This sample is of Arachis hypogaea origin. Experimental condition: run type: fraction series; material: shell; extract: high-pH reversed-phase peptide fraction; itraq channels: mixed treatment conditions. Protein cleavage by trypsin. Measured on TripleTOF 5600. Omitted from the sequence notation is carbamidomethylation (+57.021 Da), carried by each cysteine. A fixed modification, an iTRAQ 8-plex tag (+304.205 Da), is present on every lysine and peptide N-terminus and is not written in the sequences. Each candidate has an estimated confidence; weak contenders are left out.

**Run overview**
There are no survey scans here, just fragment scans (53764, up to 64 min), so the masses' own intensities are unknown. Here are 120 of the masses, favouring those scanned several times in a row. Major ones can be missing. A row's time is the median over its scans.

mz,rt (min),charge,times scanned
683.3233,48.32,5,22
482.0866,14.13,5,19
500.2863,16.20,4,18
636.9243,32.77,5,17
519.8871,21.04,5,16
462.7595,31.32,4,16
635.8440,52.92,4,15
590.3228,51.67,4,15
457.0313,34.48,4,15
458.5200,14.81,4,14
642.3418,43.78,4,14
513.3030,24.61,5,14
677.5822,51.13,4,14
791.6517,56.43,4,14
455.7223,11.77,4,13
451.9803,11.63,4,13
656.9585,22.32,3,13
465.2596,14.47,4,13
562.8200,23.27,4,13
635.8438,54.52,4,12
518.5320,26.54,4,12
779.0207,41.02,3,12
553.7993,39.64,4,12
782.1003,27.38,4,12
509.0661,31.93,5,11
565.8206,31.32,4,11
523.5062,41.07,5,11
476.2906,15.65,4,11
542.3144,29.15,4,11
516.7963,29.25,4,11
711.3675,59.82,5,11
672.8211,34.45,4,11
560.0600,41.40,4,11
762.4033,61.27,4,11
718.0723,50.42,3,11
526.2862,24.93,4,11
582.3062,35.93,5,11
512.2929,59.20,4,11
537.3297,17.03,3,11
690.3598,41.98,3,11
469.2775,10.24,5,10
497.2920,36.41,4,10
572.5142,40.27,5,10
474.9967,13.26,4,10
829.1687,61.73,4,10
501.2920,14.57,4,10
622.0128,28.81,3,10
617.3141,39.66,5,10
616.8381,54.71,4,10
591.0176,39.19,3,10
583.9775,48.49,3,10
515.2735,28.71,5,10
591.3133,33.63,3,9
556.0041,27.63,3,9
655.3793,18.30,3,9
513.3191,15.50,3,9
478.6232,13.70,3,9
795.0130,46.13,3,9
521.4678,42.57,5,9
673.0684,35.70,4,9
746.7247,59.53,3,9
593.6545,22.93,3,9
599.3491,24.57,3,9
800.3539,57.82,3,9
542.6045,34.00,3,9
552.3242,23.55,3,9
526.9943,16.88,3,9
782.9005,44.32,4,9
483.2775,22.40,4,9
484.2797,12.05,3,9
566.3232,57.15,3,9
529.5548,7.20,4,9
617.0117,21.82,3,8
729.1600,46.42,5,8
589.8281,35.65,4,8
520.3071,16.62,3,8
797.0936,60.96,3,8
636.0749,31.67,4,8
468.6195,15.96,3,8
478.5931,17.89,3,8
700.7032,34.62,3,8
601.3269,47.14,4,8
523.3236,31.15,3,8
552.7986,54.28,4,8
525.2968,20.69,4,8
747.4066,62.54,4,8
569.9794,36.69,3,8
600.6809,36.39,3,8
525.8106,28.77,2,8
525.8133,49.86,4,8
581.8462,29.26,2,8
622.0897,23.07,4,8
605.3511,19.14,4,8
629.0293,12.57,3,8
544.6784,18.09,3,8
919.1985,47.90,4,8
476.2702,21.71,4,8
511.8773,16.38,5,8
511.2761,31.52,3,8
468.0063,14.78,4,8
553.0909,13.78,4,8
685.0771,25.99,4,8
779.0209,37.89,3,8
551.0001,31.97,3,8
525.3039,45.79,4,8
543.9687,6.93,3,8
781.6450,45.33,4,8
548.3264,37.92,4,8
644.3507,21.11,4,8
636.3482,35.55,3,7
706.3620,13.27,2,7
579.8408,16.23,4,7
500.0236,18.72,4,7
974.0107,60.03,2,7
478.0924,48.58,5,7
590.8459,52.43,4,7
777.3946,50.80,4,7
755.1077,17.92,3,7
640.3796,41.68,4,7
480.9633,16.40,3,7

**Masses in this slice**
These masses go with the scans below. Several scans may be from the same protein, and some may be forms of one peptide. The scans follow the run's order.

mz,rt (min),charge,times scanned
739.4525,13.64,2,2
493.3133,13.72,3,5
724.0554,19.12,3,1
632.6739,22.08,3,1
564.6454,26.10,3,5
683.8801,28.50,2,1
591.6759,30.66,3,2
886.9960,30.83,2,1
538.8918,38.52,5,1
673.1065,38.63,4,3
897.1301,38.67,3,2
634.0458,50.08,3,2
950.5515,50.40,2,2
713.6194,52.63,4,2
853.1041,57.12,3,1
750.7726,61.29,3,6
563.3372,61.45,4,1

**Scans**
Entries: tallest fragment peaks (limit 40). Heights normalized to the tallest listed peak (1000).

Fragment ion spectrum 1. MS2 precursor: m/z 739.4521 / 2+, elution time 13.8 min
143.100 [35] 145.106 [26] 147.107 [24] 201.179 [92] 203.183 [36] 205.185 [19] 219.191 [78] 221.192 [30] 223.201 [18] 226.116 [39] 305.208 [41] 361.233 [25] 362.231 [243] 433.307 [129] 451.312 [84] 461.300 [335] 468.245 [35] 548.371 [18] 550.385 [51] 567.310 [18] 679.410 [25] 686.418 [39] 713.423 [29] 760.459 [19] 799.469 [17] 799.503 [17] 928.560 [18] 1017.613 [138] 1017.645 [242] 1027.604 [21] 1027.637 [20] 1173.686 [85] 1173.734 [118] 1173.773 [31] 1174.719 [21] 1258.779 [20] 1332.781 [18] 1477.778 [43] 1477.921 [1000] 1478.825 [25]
Interpretation: GVPQIEVK
Confidence in the match: 99%
Protein: Uncharacterized protein (Ahy_B04g069270, A0A444ZC42)
Peak annotations:
143.100 [35][none] 145.106 [26][none] 147.107 [24][none] 201.179 [92][none] 203.183 [36][none] 205.185 [19][none] 219.191 [78][none] 221.192 [30][none] 223.201 [18][none] 226.116 [39][none] 305.208 [41][none] 361.233 [25][none] 362.231 [243][b1] 433.307 [129][a2] 451.312 [84][y1] 461.300 [335][b2] 468.245 [35][int(PQIE)] 548.371 [18][none] 550.385 [51][y2] 567.310 [18][int(PQIEV)] 679.410 [25][none] 686.418 [39][b4] 713.423 [29][none] 760.459 [19][none] 799.469 [17][none] 799.503 [17][b5] 928.560 [18][none] 1017.613 [138][y6] 1017.645 [242][none] 1027.604 [21][b7] 1027.637 [20][none] 1173.686 [85][none] 1173.734 [118][none] 1173.773 [31][none] 1174.719 [21][none] 1258.779 [20][none] 1332.781 [18][none] 1477.778 [43][none] 1477.921 [1000][precursor] 1478.825 [25][none]

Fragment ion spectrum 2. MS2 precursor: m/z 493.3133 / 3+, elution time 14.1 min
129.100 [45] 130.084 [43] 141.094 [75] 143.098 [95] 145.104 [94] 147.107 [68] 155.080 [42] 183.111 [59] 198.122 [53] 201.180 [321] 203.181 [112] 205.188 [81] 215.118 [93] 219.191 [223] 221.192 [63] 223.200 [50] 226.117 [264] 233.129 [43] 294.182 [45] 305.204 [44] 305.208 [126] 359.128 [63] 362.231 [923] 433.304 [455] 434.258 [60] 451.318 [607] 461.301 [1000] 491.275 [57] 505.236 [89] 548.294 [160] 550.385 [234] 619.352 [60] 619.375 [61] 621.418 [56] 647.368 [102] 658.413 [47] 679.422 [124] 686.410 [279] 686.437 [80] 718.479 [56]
The same neutral mass as scan 1, at another charge and at about the same time. Shared peaks include scan 1's b1, b2, b4, y1 and y2.
Interpretation: GVPQIEVK
Confidence in the match: 99%
Protein: Uncharacterized protein (Ahy_B04g069270, A0A444ZC42)
Peak annotations:
129.100 [45][none] 130.084 [43][none] 141.094 [75][none] 143.098 [95][none] 145.104 [94][none] 147.107 [68][none] 155.080 [42][none] 183.111 [59][none] 198.122 [53][int(PQ-CO)] 201.180 [321][none] 203.181 [112][none] 205.188 [81][none] 215.118 [93][none] 219.191 [223][none] 221.192 [63][none] 223.200 [50][none] 226.117 [264][int(PQ)] 233.129 [43][none] 294.182 [45][none] 305.204 [44][none] 305.208 [126][none] 359.128 [63][none] 362.231 [923][b1] 433.304 [455][a2] 434.258 [60][none] 451.318 [607][y1] 461.301 [1000][b2] 491.275 [57][none] 505.236 [89][none] 548.294 [160][none] 550.385 [234][y2] 619.352 [60][none] 619.375 [61][none] 621.418 [56][none] 647.368 [102][none] 658.413 [47][a4] 679.422 [124][y3] 686.410 [279][b4] 686.437 [80][none] 718.479 [56][none]

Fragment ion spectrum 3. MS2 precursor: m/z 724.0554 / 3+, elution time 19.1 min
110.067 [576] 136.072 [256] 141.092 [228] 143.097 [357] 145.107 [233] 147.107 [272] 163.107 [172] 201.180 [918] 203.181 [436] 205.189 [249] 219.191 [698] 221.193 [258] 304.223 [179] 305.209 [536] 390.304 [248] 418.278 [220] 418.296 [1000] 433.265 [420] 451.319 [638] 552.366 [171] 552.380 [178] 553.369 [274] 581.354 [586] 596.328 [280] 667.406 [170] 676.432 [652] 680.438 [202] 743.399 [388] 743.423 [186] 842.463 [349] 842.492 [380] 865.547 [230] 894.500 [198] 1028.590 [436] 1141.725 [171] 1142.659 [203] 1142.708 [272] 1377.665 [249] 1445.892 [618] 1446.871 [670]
Interpretation: QYFVHVDDSVPQK
Confidence in the match: 99%
Protein: ATP-dependent 6-phosphofructokinase (PFK, A0A445D399)
Peak annotations:
110.067 [576][none] 136.072 [256][immonium Y] 141.092 [228][none] 143.097 [357][none] 145.107 [233][none] 147.107 [272][none] 163.107 [172][none] 201.180 [918][none] 203.181 [436][none] 205.189 [249][none] 219.191 [698][none] 221.193 [258][none] 304.223 [179][none] 305.209 [536][tag ion] 390.304 [248][none] 418.278 [220][none] 418.296 [1000][none] 433.265 [420][b1] 451.319 [638][y1] 552.366 [171][none] 552.380 [178][none] 553.369 [274][none] 581.354 [586][none] 596.328 [280][b2] 667.406 [170][none] 676.432 [652][y3] 680.438 [202][none] 743.399 [388][b3] 743.423 [186][none] 842.463 [349][b4] 842.492 [380][none] 865.547 [230][none] 894.500 [198][none] 1028.590 [436][none] 1141.725 [171][none] 1142.659 [203][none] 1142.708 [272][none] 1377.665 [249][b9-H2O] 1445.892 [618][none] 1446.871 [670][none]

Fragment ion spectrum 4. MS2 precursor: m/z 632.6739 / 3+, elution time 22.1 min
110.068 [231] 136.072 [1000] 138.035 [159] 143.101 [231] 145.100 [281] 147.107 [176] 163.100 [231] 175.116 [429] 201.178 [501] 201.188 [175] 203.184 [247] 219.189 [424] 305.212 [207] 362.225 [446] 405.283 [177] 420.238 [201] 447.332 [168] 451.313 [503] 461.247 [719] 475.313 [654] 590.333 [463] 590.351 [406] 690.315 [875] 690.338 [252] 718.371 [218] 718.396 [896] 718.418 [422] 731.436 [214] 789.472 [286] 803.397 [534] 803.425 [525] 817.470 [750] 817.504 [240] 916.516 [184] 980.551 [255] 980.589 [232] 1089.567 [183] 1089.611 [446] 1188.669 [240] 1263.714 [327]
Interpretation: GIN(deam)QVYIIGGDGTQR
Confidence in the match: 98%
Protein: ATP-dependent 6-phosphofructokinase (PFK, A0A445D399)
Peak annotations:
110.068 [231][none] 136.072 [1000][none] 138.035 [159][none] 143.101 [231][none] 145.100 [281][none] 147.107 [176][none] 163.100 [231][none] 175.116 [429][y1] 201.178 [501][none] 201.188 [175][none] 203.184 [247][none] 219.189 [424][none] 305.212 [207][tag ion] 362.225 [446][none] 405.283 [177][none] 420.238 [201][none] 447.332 [168][a2] 451.313 [503][none] 461.247 [719][y4] 475.313 [654][b2] 590.333 [463][none] 590.351 [406][b3] 690.315 [875][y7] 690.338 [252][none] 718.371 [218][none] 718.396 [896][b4] 718.418 [422][none] 731.436 [214][none] 789.472 [286][a5] 803.397 [534][y8] 803.425 [525][none] 817.470 [750][b5] 817.504 [240][none] 916.516 [184][none] 980.551 [255][b6] 980.589 [232][none] 1089.567 [183][none] 1089.611 [446][none] 1188.669 [240][none] 1263.714 [327][b9]

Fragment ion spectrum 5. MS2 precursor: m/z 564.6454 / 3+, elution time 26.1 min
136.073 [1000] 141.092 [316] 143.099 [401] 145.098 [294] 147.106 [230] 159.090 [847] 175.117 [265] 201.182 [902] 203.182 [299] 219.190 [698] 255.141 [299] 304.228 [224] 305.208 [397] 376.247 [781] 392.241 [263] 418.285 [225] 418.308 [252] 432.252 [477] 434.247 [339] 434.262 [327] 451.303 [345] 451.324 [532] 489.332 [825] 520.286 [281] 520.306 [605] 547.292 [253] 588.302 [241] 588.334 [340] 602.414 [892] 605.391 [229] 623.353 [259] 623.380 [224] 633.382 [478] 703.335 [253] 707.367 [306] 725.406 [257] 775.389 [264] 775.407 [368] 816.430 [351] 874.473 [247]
Interpretation: ALLYESMEK
Confidence in the match: 98%
Protein: Uncharacterized protein (Ahy_B01g055614, A0A445AWS5)
Peak annotations:
136.073 [1000][immonium Y] 141.092 [316][none] 143.099 [401][none] 145.098 [294][none] 147.106 [230][none] 159.090 [847][none] 175.117 [265][none] 201.182 [902][none] 203.182 [299][none] 219.190 [698][none] 255.141 [299][none] 304.228 [224][none] 305.208 [397][none] 376.247 [781][b1] 392.241 [263][none] 418.285 [225][none] 418.308 [252][none] 432.252 [477][none] 434.247 [339][none] 434.262 [327][none] 451.303 [345][none] 451.324 [532][y1] 489.332 [825][b2] 520.286 [281][none] 520.306 [605][none] 547.292 [253][none] 588.302 [241][none] 588.334 [340][none] 602.414 [892][b3] 605.391 [229][none] 623.353 [259][none] 623.380 [224][none] 633.382 [478][none] 703.335 [253][none] 707.367 [306][none] 725.406 [257][none] 775.389 [264][none] 775.407 [368][none] 816.430 [351][none] 874.473 [247][none]

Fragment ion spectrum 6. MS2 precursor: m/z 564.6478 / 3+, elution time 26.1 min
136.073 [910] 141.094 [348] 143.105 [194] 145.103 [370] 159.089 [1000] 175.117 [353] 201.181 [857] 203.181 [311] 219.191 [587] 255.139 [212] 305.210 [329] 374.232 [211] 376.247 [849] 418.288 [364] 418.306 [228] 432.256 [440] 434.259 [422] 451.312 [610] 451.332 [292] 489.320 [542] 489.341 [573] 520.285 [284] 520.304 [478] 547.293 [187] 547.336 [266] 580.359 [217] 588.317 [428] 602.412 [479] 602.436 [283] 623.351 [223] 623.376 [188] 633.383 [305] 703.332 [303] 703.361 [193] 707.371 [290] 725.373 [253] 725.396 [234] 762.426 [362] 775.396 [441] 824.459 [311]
Same precursor as scan 5 and at about the same time. Recurring here: scan 5's b1, b2, b3 and y1.
Interpretation: ALLYESMEK
Confidence in the match: 99%
Protein: Uncharacterized protein (Ahy_B01g055614, A0A445AWS5)
Peak annotations:
136.073 [910][immonium Y] 141.094 [348][none] 143.105 [194][none] 145.103 [370][none] 159.089 [1000][none] 175.117 [353][none] 201.181 [857][none] 203.181 [311][none] 219.191 [587][none] 255.139 [212][none] 305.210 [329][tag ion] 374.232 [211][none] 376.247 [849][b1] 418.288 [364][none] 418.306 [228][none] 432.256 [440][none] 434.259 [422][none] 451.312 [610][y1] 451.332 [292][none] 489.320 [542][none] 489.341 [573][b2] 520.285 [284][none] 520.304 [478][none] 547.293 [187][none] 547.336 [266][none] 580.359 [217][y2] 588.317 [428][none] 602.412 [479][b3] 602.436 [283][none] 623.351 [223][none] 623.376 [188][none] 633.383 [305][none] 703.332 [303][none] 703.361 [193][none] 707.371 [290][none] 725.373 [253][none] 725.396 [234][none] 762.426 [362][none] 775.396 [441][none] 824.459 [311][none]

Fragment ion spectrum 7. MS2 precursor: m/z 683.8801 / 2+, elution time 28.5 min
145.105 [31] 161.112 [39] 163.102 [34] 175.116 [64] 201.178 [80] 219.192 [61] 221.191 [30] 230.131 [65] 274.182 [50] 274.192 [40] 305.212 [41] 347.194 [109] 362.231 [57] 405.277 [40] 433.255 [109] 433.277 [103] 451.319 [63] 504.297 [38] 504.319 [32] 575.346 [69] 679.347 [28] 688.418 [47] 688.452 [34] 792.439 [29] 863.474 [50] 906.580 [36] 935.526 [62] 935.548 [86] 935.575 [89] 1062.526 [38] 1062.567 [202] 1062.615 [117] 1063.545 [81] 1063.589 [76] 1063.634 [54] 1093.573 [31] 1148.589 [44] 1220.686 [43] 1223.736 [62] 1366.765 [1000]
Interpretation: GAAAIFEEVR
Confidence in the match: 99%
Protein: ATP-dependent 6-phosphofructokinase (PFK, A0A445D399)
Peak annotations:
145.105 [31][none] 161.112 [39][none] 163.102 [34][none] 175.116 [64][y1] 201.178 [80][none] 219.192 [61][none] 221.191 [30][none] 230.131 [65][none] 274.182 [50][none] 274.192 [40][y2] 305.212 [41][tag ion] 347.194 [109][none] 362.231 [57][b1] 405.277 [40][a2] 433.255 [109][none] 433.277 [103][b2] 451.319 [63][none] 504.297 [38][none] 504.319 [32][b3] 575.346 [69][b4] 679.347 [28][y5] 688.418 [47][b5] 688.452 [34][none] 792.439 [29][y6] 863.474 [50][y7] 906.580 [36][none] 935.526 [62][none] 935.548 [86][none] 935.575 [89][none] 1062.526 [38][none] 1062.567 [202][none] 1062.615 [117][none] 1063.545 [81][none] 1063.589 [76][none] 1063.634 [54][none] 1093.573 [31][b8] 1148.589 [44][none] 1220.686 [43][none] 1223.736 [62][none] 1366.765 [1000][precursor]

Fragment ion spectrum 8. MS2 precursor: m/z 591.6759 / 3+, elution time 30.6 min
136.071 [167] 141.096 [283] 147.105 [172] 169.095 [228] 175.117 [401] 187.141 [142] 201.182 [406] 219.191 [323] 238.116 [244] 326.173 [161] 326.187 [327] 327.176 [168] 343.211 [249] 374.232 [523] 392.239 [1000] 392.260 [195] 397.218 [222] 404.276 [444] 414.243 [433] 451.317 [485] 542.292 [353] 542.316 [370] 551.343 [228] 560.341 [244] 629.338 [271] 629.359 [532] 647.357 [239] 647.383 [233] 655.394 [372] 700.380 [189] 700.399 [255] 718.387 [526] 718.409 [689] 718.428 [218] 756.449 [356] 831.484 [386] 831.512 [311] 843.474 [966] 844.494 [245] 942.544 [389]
Interpretation: SPASALVSTLQAPAR
Confidence in the match: 99%
Protein: Large ribosomal subunit protein uL10c (Ahy_A01g001343, A0A445ENA6)
Peak annotations:
136.071 [167][none] 141.096 [283][none] 147.105 [172][none] 169.095 [228][none] 175.117 [401][y1] 187.141 [142][none] 201.182 [406][none] 219.191 [323][none] 238.116 [244][none] 326.173 [161][none] 326.187 [327][y3-NH3] 327.176 [168][none] 343.211 [249][y3] 374.232 [523][none] 392.239 [1000][b1] 392.260 [195][none] 397.218 [222][y4-NH3] 404.276 [444][none] 414.243 [433][y4] 451.317 [485][none] 542.292 [353][none] 542.316 [370][b3-H2O] 551.343 [228][none] 560.341 [244][b3] 629.338 [271][none] 629.359 [532][b4-H2O] 647.357 [239][b4] 647.383 [233][none] 655.394 [372][y6] 700.380 [189][none] 700.399 [255][b5-H2O] 718.387 [526][none] 718.409 [689][b5] 718.428 [218][none] 756.449 [356][y7] 831.484 [386][b6] 831.512 [311][none] 843.474 [966][y8] 844.494 [245][none] 942.544 [389][y9]

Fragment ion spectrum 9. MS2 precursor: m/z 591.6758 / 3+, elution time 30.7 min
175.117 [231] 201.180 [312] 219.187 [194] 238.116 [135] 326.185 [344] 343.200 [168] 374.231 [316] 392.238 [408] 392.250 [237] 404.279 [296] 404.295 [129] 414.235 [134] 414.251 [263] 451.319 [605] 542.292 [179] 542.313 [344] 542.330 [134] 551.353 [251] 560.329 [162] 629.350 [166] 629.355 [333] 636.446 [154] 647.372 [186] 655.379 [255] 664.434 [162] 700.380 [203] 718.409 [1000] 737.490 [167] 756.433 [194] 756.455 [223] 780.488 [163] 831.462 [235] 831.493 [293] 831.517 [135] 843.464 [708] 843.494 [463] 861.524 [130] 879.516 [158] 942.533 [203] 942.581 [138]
Same precursor as scan 8 and at about the same time. The peaks in common include that scan's b5, b6, y1, y4, y6, y7, y8 and y9.
Interpretation: SPASALVSTLQAPAR
Confidence in the match: 99%
Protein: Large ribosomal subunit protein uL10c (Ahy_A01g001343, A0A445ENA6)
Peak annotations:
175.117 [231][y1] 201.180 [312][none] 219.187 [194][none] 238.116 [135][none] 326.185 [344][y3-NH3] 343.200 [168][int(TLQ)] 374.231 [316][none] 392.238 [408][none] 392.250 [237][b1] 404.279 [296][none] 404.295 [129][none] 414.235 [134][int(TLQA)] 414.251 [263][y4] 451.319 [605][none] 542.292 [179][none] 542.313 [344][y5] 542.330 [134][b3-H2O] 551.353 [251][none] 560.329 [162][b3] 629.350 [166][none] 629.355 [333][b4-H2O] 636.446 [154][none] 647.372 [186][b4] 655.379 [255][y6] 664.434 [162][none] 700.380 [203][b5-H2O] 718.409 [1000][b5] 737.490 [167][none] 756.433 [194][y7] 756.455 [223][none] 780.488 [163][none] 831.462 [235][none] 831.493 [293][b6] 831.517 [135][none] 843.464 [708][y8] 843.494 [463][none] 861.524 [130][none] 879.516 [158][none] 942.533 [203][y9] 942.581 [138][none]

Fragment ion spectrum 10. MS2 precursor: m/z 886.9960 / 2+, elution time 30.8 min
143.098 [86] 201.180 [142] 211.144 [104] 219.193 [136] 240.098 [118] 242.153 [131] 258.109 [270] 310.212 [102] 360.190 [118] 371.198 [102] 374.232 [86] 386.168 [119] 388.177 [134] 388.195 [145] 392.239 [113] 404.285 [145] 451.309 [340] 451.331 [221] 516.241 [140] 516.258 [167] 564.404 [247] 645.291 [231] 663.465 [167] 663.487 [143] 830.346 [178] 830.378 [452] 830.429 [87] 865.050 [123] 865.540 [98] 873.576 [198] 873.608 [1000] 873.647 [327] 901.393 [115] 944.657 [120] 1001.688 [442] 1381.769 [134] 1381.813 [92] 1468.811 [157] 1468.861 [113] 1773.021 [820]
Interpretation: SPASALVSTLQAPAR
Confidence in the match: 60%
Protein: Large ribosomal subunit protein uL10c (Ahy_A01g001343, A0A445ENA6), if the peptide is right
Peak annotations:
143.098 [86][none] 201.180 [142][none] 211.144 [104][none] 219.193 [136][none] 240.098 [118][none] 242.153 [131][none] 258.109 [270][none] 310.212 [102][none] 360.190 [118][none] 371.198 [102][none] 374.232 [86][none] 386.168 [119][none] 388.177 [134][none] 388.195 [145][none] 392.239 [113][b1] 404.285 [145][none] 451.309 [340][none] 451.331 [221][none] 516.241 [140][none] 516.258 [167][none] 564.404 [247][none] 645.291 [231][none] 663.465 [167][none] 663.487 [143][none] 830.346 [178][none] 830.378 [452][none] 830.429 [87][none] 865.050 [123][none] 865.540 [98][none] 873.576 [198][none] 873.608 [1000][none] 873.647 [327][none] 901.393 [115][none] 944.657 [120][none] 1001.688 [442][none] 1381.769 [134][y14] 1381.813 [92][none] 1468.811 [157][none] 1468.861 [113][none] 1773.021 [820][precursor]

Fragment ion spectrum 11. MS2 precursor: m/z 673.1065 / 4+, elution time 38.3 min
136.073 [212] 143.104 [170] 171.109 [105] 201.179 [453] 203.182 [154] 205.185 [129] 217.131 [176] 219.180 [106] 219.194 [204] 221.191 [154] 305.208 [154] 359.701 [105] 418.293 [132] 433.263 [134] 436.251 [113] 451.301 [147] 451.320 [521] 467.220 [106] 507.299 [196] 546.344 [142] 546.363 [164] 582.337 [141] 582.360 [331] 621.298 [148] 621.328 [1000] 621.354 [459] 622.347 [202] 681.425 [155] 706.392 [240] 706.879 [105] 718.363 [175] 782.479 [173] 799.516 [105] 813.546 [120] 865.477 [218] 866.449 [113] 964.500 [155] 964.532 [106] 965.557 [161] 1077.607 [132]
Interpretation: MANPFVIGSGPPGTNYTVMK
Confidence in the match: 99%
Protein: dihydropyrimidine dehydrogenase (NADP(+)) (Ahy_A05g022739, A0A445D1B7)
Peak annotations:
136.073 [212][immonium Y] 143.104 [170][none] 171.109 [105][none] 201.179 [453][none] 203.182 [154][none] 205.185 [129][none] 217.131 [176][none] 219.180 [106][none] 219.194 [204][none] 221.191 [154][none] 305.208 [154][none] 359.701 [105][none] 418.293 [132][none] 433.263 [134][none] 436.251 [113][b1] 451.301 [147][none] 451.320 [521][y1] 467.220 [106][none] 507.299 [196][b2] 546.344 [142][none] 546.363 [164][none] 582.337 [141][none] 582.360 [331][y2] 621.298 [148][none] 621.328 [1000][b3] 621.354 [459][none] 622.347 [202][none] 681.425 [155][y3] 706.392 [240][y10++] 706.879 [105][none] 718.363 [175][none] 782.479 [173][y4] 799.516 [105][none] 813.546 [120][none] 865.477 [218][none] 866.449 [113][none] 964.500 [155][none] 964.532 [106][b6] 965.557 [161][none] 1077.607 [132][b7]

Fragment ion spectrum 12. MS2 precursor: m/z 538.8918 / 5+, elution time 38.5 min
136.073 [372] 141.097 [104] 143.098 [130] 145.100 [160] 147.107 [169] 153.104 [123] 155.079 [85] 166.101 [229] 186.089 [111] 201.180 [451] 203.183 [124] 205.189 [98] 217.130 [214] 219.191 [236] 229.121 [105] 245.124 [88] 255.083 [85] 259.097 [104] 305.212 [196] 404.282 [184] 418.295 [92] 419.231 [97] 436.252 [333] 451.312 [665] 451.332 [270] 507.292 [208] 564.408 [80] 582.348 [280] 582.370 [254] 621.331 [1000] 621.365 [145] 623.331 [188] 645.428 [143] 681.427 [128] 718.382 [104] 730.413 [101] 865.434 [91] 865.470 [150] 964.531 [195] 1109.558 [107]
Interpretation: MANPFVIGSGPPGTNYTVMK picked at isotope +1
Confidence in the match: 75%
Also possible: MANPFVIGSGPPGTN(deam)YTVMK - 10%
Protein: dihydropyrimidine dehydrogenase (NADP(+)) (Ahy_A05g022739, A0A445D1B7)
Peak annotations, taking the likeliest candidate:
136.073 [372][immonium Y] 141.097 [104][none] 143.098 [130][none] 145.100 [160][none] 147.107 [169][none] 153.104 [123][none] 155.079 [85][none] 166.101 [229][none] 186.089 [111][none] 201.180 [451][none] 203.183 [124][none] 205.189 [98][none] 217.130 [214][none] 219.191 [236][none] 229.121 [105][none] 245.124 [88][none] 255.083 [85][none] 259.097 [104][none] 305.212 [196][tag ion] 404.282 [184][none] 418.295 [92][none] 419.231 [97][none] 436.252 [333][b1] 451.312 [665][y1] 451.332 [270][none] 507.292 [208][b2] 564.408 [80][none] 582.348 [280][y2] 582.370 [254][none] 621.331 [1000][b3] 621.365 [145][none] 623.331 [188][none] 645.428 [143][none] 681.427 [128][y3] 718.382 [104][b4] 730.413 [101][none] 865.434 [91][none] 865.470 [150][b5] 964.531 [195][b6] 1109.558 [107][none]

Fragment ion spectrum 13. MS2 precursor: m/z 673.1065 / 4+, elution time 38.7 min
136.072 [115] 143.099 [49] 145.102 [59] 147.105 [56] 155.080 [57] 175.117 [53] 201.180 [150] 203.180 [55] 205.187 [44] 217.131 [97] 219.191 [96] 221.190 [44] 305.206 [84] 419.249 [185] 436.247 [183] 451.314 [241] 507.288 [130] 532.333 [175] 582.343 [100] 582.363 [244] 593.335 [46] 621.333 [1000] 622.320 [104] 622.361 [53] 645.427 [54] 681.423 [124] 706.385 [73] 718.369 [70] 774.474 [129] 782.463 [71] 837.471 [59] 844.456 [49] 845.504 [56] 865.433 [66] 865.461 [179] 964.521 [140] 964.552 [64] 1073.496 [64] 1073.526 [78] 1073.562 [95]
Same precursor as scan 11 and at about the same time. The peaks in common include that scan's b2, b3, b6, y1, y2, y3, y4 and y10++.
Interpretation: MANPFVIGSGPPGTNYTVMK
Confidence in the match: 99%
Protein: dihydropyrimidine dehydrogenase (NADP(+)) (Ahy_A05g022739, A0A445D1B7)
Peak annotations:
136.072 [115][none] 143.099 [49][none] 145.102 [59][none] 147.105 [56][none] 155.080 [57][int(GP)] 175.117 [53][none] 201.180 [150][none] 203.180 [55][none] 205.187 [44][none] 217.131 [97][none] 219.191 [96][none] 221.190 [44][none] 305.206 [84][none] 419.249 [185][none] 436.247 [183][b1] 451.314 [241][y1] 507.288 [130][b2] 532.333 [175][none] 582.343 [100][none] 582.363 [244][y2] 593.335 [46][a3] 621.333 [1000][b3] 622.320 [104][none] 622.361 [53][none] 645.427 [54][none] 681.423 [124][y3] 706.385 [73][y10++] 718.369 [70][none] 774.474 [129][none] 782.463 [71][y4] 837.471 [59][none] 844.456 [49][none] 845.504 [56][none] 865.433 [66][none] 865.461 [179][b5] 964.521 [140][b6] 964.552 [64][none] 1073.496 [64][none] 1073.526 [78][none] 1073.562 [95][none]

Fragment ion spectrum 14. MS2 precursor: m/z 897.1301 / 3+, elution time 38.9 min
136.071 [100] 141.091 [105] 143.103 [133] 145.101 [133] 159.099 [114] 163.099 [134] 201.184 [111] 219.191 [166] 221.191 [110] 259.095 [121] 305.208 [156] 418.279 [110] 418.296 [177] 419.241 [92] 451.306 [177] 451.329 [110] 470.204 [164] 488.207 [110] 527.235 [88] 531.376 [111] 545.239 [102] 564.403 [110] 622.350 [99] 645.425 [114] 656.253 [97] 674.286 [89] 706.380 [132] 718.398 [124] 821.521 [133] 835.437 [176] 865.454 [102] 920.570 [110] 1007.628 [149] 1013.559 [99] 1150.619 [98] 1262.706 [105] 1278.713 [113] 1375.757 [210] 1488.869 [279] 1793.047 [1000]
Interpretation: MANPFVIGSGPPGTNYTVMK
Confidence in the match: 60%
Protein: dihydropyrimidine dehydrogenase (NADP(+)) (Ahy_A05g022739, A0A445D1B7), if the peptide is right
Peak annotations:
136.071 [100][none] 141.091 [105][none] 143.103 [133][none] 145.101 [133][none] 159.099 [114][none] 163.099 [134][none] 201.184 [111][none] 219.191 [166][none] 221.191 [110][none] 259.095 [121][none] 305.208 [156][none] 418.279 [110][none] 418.296 [177][none] 419.241 [92][none] 451.306 [177][none] 451.329 [110][none] 470.204 [164][none] 488.207 [110][none] 527.235 [88][none] 531.376 [111][none] 545.239 [102][none] 564.403 [110][none] 622.350 [99][none] 645.425 [114][none] 656.253 [97][none] 674.286 [89][none] 706.380 [132][y10++] 718.398 [124][b4] 821.521 [133][none] 835.437 [176][none] 865.454 [102][b5] 920.570 [110][none] 1007.628 [149][none] 1013.559 [99][none] 1150.619 [98][none] 1262.706 [105][none] 1278.713 [113][none] 1375.757 [210][b11] 1488.869 [279][none] 1793.047 [1000][none]

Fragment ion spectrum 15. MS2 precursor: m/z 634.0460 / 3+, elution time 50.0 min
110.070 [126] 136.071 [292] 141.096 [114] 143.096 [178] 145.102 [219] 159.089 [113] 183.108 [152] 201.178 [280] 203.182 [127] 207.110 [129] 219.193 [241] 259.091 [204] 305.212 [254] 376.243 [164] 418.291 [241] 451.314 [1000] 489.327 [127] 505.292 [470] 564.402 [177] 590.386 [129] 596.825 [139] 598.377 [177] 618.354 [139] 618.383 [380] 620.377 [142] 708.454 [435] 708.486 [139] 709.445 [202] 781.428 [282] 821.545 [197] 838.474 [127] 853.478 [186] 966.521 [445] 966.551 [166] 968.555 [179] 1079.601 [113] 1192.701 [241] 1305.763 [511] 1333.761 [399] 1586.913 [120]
Interpretation: AEIYANLLGSLK
Confidence in the match: 99%
Protein: Large ribosomal subunit protein uL10c (Ahy_A01g001343, A0A445ENA6)
Peak annotations:
110.070 [126][none] 136.071 [292][none] 141.096 [114][none] 143.096 [178][none] 145.102 [219][none] 159.089 [113][none] 183.108 [152][none] 201.178 [280][none] 203.182 [127][none] 207.110 [129][none] 219.193 [241][none] 259.091 [204][none] 305.212 [254][tag ion] 376.243 [164][b1] 418.291 [241][none] 451.314 [1000][y1] 489.327 [127][none] 505.292 [470][b2] 564.402 [177][y2] 590.386 [129][a3] 596.825 [139][none] 598.377 [177][none] 618.354 [139][none] 618.383 [380][b3] 620.377 [142][none] 708.454 [435][y4] 708.486 [139][none] 709.445 [202][none] 781.428 [282][b4] 821.545 [197][y5] 838.474 [127][none] 853.478 [186][none] 966.521 [445][b6] 966.551 [166][none] 968.555 [179][none] 1079.601 [113][b7] 1192.701 [241][b8] 1305.763 [511][none] 1333.761 [399][none] 1586.913 [120][none]

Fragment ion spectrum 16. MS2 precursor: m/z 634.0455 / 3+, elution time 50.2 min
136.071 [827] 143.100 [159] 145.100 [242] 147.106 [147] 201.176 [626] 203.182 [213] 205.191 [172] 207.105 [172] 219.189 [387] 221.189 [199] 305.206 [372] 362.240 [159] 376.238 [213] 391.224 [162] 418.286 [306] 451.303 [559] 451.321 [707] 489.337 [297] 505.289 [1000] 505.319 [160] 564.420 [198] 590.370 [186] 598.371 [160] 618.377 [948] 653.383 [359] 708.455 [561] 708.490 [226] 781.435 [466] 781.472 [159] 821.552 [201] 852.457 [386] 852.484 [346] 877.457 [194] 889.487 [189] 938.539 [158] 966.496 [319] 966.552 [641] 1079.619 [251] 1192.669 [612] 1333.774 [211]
Same precursor as scan 15 and at about the same time. The peaks in common include scan 15's b2, b3, b4, b7, y1, y4 and y5.
Interpretation: AEIYANLLGSLK
Confidence in the match: 99%
Protein: Large ribosomal subunit protein uL10c (Ahy_A01g001343, A0A445ENA6)
Peak annotations:
136.071 [827][none] 143.100 [159][none] 145.100 [242][none] 147.106 [147][none] 201.176 [626][none] 203.182 [213][none] 205.191 [172][none] 207.105 [172][none] 219.189 [387][none] 221.189 [199][none] 305.206 [372][none] 362.240 [159][none] 376.238 [213][none] 391.224 [162][none] 418.286 [306][none] 451.303 [559][none] 451.321 [707][y1] 489.337 [297][none] 505.289 [1000][b2] 505.319 [160][none] 564.420 [198][none] 590.370 [186][a3] 598.371 [160][none] 618.377 [948][b3] 653.383 [359][none] 708.455 [561][y4] 708.490 [226][none] 781.435 [466][b4] 781.472 [159][none] 821.552 [201][y5] 852.457 [386][none] 852.484 [346][b5] 877.457 [194][none] 889.487 [189][none] 938.539 [158][none] 966.496 [319][none] 966.552 [641][none] 1079.619 [251][b7] 1192.669 [612][b8] 1333.774 [211][none]

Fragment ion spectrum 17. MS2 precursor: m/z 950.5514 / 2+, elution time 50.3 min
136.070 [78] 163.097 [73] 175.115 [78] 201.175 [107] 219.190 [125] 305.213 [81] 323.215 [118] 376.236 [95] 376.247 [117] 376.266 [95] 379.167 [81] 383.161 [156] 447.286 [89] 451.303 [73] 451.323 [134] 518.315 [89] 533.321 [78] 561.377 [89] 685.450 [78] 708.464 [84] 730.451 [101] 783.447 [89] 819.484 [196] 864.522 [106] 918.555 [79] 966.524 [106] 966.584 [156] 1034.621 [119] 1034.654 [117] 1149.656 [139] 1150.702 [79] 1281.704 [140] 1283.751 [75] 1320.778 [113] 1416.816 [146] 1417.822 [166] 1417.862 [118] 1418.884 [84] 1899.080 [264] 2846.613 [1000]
The same neutral mass as scan 15, at another charge and at about the same time. Shared peaks include that scan's b1, b6, y1 and y4.
Interpretation: AEIYANLLGSLK
Confidence in the match: 80%
Also possible: AAALGRGAATTGFK - 5%
Protein: Large ribosomal subunit protein uL10c (Ahy_A01g001343, A0A445ENA6), if the peptide is right
Peak annotations, taking the likeliest candidate:
136.070 [78][none] 163.097 [73][none] 175.115 [78][none] 201.175 [107][none] 219.190 [125][none] 305.213 [81][tag ion] 323.215 [118][none] 376.236 [95][none] 376.247 [117][b1] 376.266 [95][none] 379.167 [81][none] 383.161 [156][none] 447.286 [89][none] 451.303 [73][none] 451.323 [134][y1] 518.315 [89][none] 533.321 [78][none] 561.377 [89][none] 685.450 [78][none] 708.464 [84][y4] 730.451 [101][none] 783.447 [89][none] 819.484 [196][none] 864.522 [106][none] 918.555 [79][none] 966.524 [106][b6] 966.584 [156][none] 1034.621 [119][none] 1034.654 [117][none] 1149.656 [139][none] 1150.702 [79][none] 1281.704 [140][none] 1283.751 [75][none] 1320.778 [113][none] 1416.816 [146][none] 1417.822 [166][none] 1417.862 [118][none] 1418.884 [84][none] 1899.080 [264][none] 2846.613 [1000][none]

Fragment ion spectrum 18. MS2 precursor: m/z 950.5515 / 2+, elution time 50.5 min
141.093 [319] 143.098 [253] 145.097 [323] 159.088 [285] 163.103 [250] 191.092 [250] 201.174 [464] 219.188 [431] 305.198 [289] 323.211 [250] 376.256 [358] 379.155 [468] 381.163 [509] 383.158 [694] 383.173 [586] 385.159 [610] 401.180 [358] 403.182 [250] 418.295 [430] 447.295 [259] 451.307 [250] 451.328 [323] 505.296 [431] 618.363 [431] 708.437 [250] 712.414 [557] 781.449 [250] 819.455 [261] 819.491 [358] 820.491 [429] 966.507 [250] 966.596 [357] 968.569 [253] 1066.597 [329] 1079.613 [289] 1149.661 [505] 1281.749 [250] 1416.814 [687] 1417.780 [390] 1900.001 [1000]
The same neutral mass as scan 16, in a different charge state and at about the same time. Shared peaks include scan 16's b2, b4, b7 and y1.
Interpretation: AEIYANLLGSLK
Confidence in the match: 90%
Protein: Large ribosomal subunit protein uL10c (Ahy_A01g001343, A0A445ENA6)
Peak annotations:
141.093 [319][none] 143.098 [253][none] 145.097 [323][none] 159.088 [285][none] 163.103 [250][none] 191.092 [250][none] 201.174 [464][none] 219.188 [431][none] 305.198 [289][none] 323.211 [250][none] 376.256 [358][b1] 379.155 [468][none] 381.163 [509][none] 383.158 [694][none] 383.173 [586][none] 385.159 [610][none] 401.180 [358][none] 403.182 [250][none] 418.295 [430][none] 447.295 [259][none] 451.307 [250][none] 451.328 [323][y1] 505.296 [431][b2] 618.363 [431][none] 708.437 [250][none] 712.414 [557][none] 781.449 [250][b4] 819.455 [261][none] 819.491 [358][none] 820.491 [429][none] 966.507 [250][b6] 966.596 [357][none] 968.569 [253][none] 1066.597 [329][none] 1079.613 [289][b7] 1149.661 [505][none] 1281.749 [250][none] 1416.814 [687][none] 1417.780 [390][none] 1900.001 [1000][none]

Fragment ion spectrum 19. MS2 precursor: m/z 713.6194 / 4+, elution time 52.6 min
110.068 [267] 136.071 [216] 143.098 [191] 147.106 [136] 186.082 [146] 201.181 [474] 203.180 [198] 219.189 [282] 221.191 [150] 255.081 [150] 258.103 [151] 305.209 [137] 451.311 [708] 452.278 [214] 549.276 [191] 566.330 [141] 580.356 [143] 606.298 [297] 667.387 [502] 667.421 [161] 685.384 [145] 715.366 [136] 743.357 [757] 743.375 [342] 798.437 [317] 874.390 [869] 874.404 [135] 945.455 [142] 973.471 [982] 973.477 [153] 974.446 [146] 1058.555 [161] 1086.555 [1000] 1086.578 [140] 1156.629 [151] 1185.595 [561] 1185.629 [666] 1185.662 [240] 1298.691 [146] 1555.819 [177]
Interpretation: EN(deam)GHMVIVIAEGAGQELMSEK
Confidence in the match: 98%
Protein: ATP-dependent 6-phosphofructokinase (PFK, A0A445D399)
Peak annotations:
110.068 [267][none] 136.071 [216][none] 143.098 [191][none] 147.106 [136][none] 186.082 [146][none] 201.181 [474][none] 203.180 [198][none] 219.189 [282][none] 221.191 [150][none] 255.081 [150][none] 258.103 [151][none] 305.209 [137][tag ion] 451.311 [708][y1] 452.278 [214][none] 549.276 [191][b2] 566.330 [141][none] 580.356 [143][y2] 606.298 [297][b3] 667.387 [502][y3] 667.421 [161][none] 685.384 [145][b10++] 715.366 [136][a4] 743.357 [757][b4] 743.375 [342][none] 798.437 [317][y4] 874.390 [869][none] 874.404 [135][b5] 945.455 [142][none] 973.471 [982][b6] 973.477 [153][none] 974.446 [146][none] 1058.555 [161][a7] 1086.555 [1000][b7] 1086.578 [140][none] 1156.629 [151][none] 1185.595 [561][none] 1185.629 [666][b8] 1185.662 [240][none] 1298.691 [146][b9] 1555.819 [177][b12]

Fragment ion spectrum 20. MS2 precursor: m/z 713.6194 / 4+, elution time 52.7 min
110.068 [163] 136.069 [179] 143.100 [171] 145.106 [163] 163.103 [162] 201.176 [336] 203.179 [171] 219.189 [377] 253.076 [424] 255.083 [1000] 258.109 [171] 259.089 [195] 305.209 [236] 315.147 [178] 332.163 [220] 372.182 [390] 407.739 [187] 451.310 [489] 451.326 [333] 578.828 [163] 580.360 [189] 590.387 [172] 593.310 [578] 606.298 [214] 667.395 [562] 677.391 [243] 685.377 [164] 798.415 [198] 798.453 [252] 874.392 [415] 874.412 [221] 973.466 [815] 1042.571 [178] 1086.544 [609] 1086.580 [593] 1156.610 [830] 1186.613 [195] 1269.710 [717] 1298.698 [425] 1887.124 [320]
The same precursor as scan 19 and at about the same time. The peaks in common include scan 19's b5, b6, b7, b9, b10++, y1, y2 and y3.
Interpretation: EN(deam)GHMVIVIAEGAGQELMSEK
Confidence in the match: 95%
Protein: ATP-dependent 6-phosphofructokinase (PFK, A0A445D399)
Peak annotations:
110.068 [163][immonium H] 136.069 [179][none] 143.100 [171][none] 145.106 [163][none] 163.103 [162][none] 201.176 [336][none] 203.179 [171][none] 219.189 [377][none] 253.076 [424][none] 255.083 [1000][none] 258.109 [171][none] 259.089 [195][none] 305.209 [236][tag ion] 315.147 [178][none] 332.163 [220][int(LMS)] 372.182 [390][b4++] 407.739 [187][none] 451.310 [489][y1] 451.326 [333][none] 578.828 [163][none] 580.360 [189][y2] 590.387 [172][none] 593.310 [578][b8++] 606.298 [214][b3] 667.395 [562][y3] 677.391 [243][none] 685.377 [164][b10++] 798.415 [198][y4] 798.453 [252][none] 874.392 [415][none] 874.412 [221][b5] 973.466 [815][b6] 1042.571 [178][none] 1086.544 [609][b7] 1086.580 [593][none] 1156.610 [830][none] 1186.613 [195][none] 1269.710 [717][none] 1298.698 [425][b9] 1887.124 [320][none]

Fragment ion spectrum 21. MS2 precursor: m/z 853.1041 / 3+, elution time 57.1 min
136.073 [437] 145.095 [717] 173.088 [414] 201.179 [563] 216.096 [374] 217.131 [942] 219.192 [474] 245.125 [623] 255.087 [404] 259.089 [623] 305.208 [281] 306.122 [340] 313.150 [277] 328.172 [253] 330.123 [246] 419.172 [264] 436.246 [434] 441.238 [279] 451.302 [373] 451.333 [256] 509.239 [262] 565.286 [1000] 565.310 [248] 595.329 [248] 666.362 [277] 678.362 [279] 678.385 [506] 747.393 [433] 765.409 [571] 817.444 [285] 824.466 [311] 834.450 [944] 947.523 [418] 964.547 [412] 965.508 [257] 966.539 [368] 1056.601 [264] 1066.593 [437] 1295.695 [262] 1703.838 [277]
Interpretation: MELSSLTQTNISLPFITATAD
Confidence in the match: 80%
Protein: Uncharacterized protein (Ahy_B04g069270, A0A444ZC42), if the peptide is right
Peak annotations:
136.073 [437][none] 145.095 [717][none] 173.088 [414][none] 201.179 [563][none] 216.096 [374][none] 217.131 [942][none] 219.192 [474][none] 245.125 [623][none] 255.087 [404][none] 259.089 [623][none] 305.208 [281][none] 306.122 [340][none] 313.150 [277][none] 328.172 [253][none] 330.123 [246][none] 419.172 [264][none] 436.246 [434][b1] 441.238 [279][none] 451.302 [373][none] 451.333 [256][none] 509.239 [262][none] 565.286 [1000][b2] 565.310 [248][none] 595.329 [248][none] 666.362 [277][none] 678.362 [279][none] 678.385 [506][b3] 747.393 [433][b4-H2O] 765.409 [571][b4] 817.444 [285][none] 824.466 [311][none] 834.450 [944][none] 947.523 [418][b6-H2O] 964.547 [412][none] 965.508 [257][none] 966.539 [368][none] 1056.601 [264][none] 1066.593 [437][b7] 1295.695 [262][b9] 1703.838 [277][none]

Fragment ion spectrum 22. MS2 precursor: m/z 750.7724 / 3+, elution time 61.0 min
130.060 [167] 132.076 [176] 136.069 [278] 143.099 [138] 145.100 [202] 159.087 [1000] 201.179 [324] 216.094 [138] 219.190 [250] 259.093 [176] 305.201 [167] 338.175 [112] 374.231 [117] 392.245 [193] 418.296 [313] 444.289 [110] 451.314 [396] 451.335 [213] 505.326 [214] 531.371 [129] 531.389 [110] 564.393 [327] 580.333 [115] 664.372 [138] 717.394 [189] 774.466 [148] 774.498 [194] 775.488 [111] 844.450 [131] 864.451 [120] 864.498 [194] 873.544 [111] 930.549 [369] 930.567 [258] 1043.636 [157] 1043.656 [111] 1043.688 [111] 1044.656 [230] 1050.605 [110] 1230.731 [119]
Interpretation: LLQDVGLWISQEIK
Confidence in the match: 99%
Protein: ATP-dependent 6-phosphofructokinase (PFK, A0A445D399)
Peak annotations:
130.060 [167][none] 132.076 [176][none] 136.069 [278][none] 143.099 [138][none] 145.100 [202][none] 159.087 [1000][none] 201.179 [324][none] 216.094 [138][none] 219.190 [250][none] 259.093 [176][none] 305.201 [167][none] 338.175 [112][none] 374.231 [117][none] 392.245 [193][none] 418.296 [313][b1] 444.289 [110][none] 451.314 [396][y1] 451.335 [213][none] 505.326 [214][none] 531.371 [129][none] 531.389 [110][b2] 564.393 [327][y2] 580.333 [115][none] 664.372 [138][none] 717.394 [189][none] 774.466 [148][b4] 774.498 [194][none] 775.488 [111][none] 844.450 [131][none] 864.451 [120][none] 864.498 [194][none] 873.544 [111][b5] 930.549 [369][b6] 930.567 [258][none] 1043.636 [157][b7] 1043.656 [111][none] 1043.688 [111][none] 1044.656 [230][none] 1050.605 [110][none] 1230.731 [119][none]

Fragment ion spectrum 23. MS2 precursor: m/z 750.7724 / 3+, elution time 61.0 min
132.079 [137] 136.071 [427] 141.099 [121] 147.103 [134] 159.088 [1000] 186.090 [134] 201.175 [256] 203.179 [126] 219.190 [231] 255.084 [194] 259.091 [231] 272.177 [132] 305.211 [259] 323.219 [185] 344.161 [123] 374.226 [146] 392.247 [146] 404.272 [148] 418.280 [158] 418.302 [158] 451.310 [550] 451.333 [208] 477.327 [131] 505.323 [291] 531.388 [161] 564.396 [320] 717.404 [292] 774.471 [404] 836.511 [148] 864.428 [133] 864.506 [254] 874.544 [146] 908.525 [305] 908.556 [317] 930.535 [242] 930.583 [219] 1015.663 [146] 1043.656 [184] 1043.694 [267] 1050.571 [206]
The same precursor as scan 22 and at about the same time. Recurring here: that scan's b1, b2, b4, b7, y1 and y2.
Interpretation: LLQDVGLWISQEIK
Confidence in the match: 99%
Protein: ATP-dependent 6-phosphofructokinase (PFK, A0A445D399)
Peak annotations:
132.079 [137][none] 136.071 [427][none] 141.099 [121][none] 147.103 [134][none] 159.088 [1000][none] 186.090 [134][none] 201.175 [256][none] 203.179 [126][none] 219.190 [231][none] 255.084 [194][none] 259.091 [231][none] 272.177 [132][none] 305.211 [259][none] 323.219 [185][none] 344.161 [123][none] 374.226 [146][none] 392.247 [146][none] 404.272 [148][none] 418.280 [158][none] 418.302 [158][b1] 451.310 [550][y1] 451.333 [208][none] 477.327 [131][none] 505.323 [291][none] 531.388 [161][b2] 564.396 [320][y2] 717.404 [292][none] 774.471 [404][b4] 836.511 [148][none] 864.428 [133][none] 864.506 [254][none] 874.544 [146][none] 908.525 [305][y5] 908.556 [317][none] 930.535 [242][none] 930.583 [219][none] 1015.663 [146][none] 1043.656 [184][b7] 1043.694 [267][none] 1050.571 [206][none]

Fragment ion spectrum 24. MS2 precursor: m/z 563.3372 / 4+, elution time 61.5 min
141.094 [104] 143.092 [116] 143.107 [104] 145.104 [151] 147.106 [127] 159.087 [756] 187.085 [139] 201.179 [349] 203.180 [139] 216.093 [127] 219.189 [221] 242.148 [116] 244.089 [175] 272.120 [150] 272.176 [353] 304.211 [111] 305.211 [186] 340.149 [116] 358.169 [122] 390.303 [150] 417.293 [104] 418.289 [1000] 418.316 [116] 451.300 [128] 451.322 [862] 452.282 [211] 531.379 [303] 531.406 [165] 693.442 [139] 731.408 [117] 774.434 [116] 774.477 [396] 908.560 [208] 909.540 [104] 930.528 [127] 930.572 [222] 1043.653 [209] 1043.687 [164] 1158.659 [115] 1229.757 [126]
The same neutral mass as scan 22, in a different charge state and at about the same time. Recurring here: that scan's b1, b2, b4, b7 and y1.
Interpretation: LLQDVGLWISQEIK
Confidence in the match: 99%
Protein: ATP-dependent 6-phosphofructokinase (PFK, A0A445D399)
Peak annotations:
141.094 [104][none] 143.092 [116][none] 143.107 [104][none] 145.104 [151][none] 147.106 [127][none] 159.087 [756][none] 187.085 [139][none] 201.179 [349][none] 203.180 [139][none] 216.093 [127][none] 219.189 [221][none] 242.148 [116][none] 244.089 [175][none] 272.120 [150][none] 272.176 [353][none] 304.211 [111][none] 305.211 [186][none] 340.149 [116][none] 358.169 [122][none] 390.303 [150][a1] 417.293 [104][none] 418.289 [1000][b1] 418.316 [116][none] 451.300 [128][none] 451.322 [862][y1] 452.282 [211][none] 531.379 [303][b2] 531.406 [165][none] 693.442 [139][y3] 731.408 [117][none] 774.434 [116][none] 774.477 [396][b4] 908.560 [208][y5] 909.540 [104][none] 930.528 [127][none] 930.572 [222][b6] 1043.653 [209][b7] 1043.687 [164][none] 1158.659 [115][none] 1229.757 [126][none]

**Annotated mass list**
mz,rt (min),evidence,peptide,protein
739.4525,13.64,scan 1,GVPQIEVK,Uncharacterized protein (A0A444ZC42)
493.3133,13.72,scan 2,GVPQIEVK,Uncharacterized protein (A0A444ZC42)
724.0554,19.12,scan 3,QYFVHVDDSVPQK,PFK
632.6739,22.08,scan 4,GIN(deam)QVYIIGGDGTQR,PFK
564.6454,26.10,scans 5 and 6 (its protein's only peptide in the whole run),ALLYESMEK,Uncharacterized protein (A0A445AWS5) (rests on one peptide)
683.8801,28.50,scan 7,GAAAIFEEVR,PFK
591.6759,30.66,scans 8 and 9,SPASALVSTLQAPAR,Large ribosomal subunit protein uL10c (A0A445ENA6)
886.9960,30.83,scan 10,SPASALVSTLQAPAR (uncertain),"Large ribosomal subunit protein uL10c (A0A445ENA6), if the peptide is right"
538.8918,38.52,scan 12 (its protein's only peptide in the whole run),MANPFVIGSGPPGTNYTVMK picked at isotope +1 (uncertain),dihydropyrimidine dehydrogenase (NADP(+)) (A0A445D1B7) (rests on one peptide)
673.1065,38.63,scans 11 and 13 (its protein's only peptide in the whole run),MANPFVIGSGPPGTNYTVMK,dihydropyrimidine dehydrogenase (NADP(+)) (A0A445D1B7) (rests on one peptide)
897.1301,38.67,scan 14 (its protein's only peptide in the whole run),MANPFVIGSGPPGTNYTVMK (uncertain),"dihydropyrimidine dehydrogenase (NADP(+)) (A0A445D1B7), if the peptide is right (rests on one peptide)"
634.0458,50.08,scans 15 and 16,AEIYANLLGSLK,Large ribosomal subunit protein uL10c (A0A445ENA6)
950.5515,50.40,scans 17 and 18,AEIYANLLGSLK,Large ribosomal subunit protein uL10c (A0A445ENA6)
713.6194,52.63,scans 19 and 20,EN(deam)GHMVIVIAEGAGQELMSEK,PFK
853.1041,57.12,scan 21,MELSSLTQTNISLPFITATAD (uncertain),"Uncharacterized protein (A0A444ZC42), if the peptide is right"
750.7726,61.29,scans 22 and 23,LLQDVGLWISQEIK,PFK
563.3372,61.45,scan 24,LLQDVGLWISQEIK,PFK

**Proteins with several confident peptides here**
- Scans 3, 4, 7, 19, 20, 22, 23 and 24: 5 peptides of ATP-dependent 6-phosphofructokinase (PFK, A0A445D399). These scans cover residues 102-114, 231-255, 360-380 and 394-407 of its 542 residues.
- Scans 8, 9, 15, 16 and 18: 2 peptides of Large ribosomal subunit protein uL10c (Ahy_A01g001343, A0A445ENA6). These scans cover residues 192-218 of its 240 residues. Scans 10 and 17 may belong here too.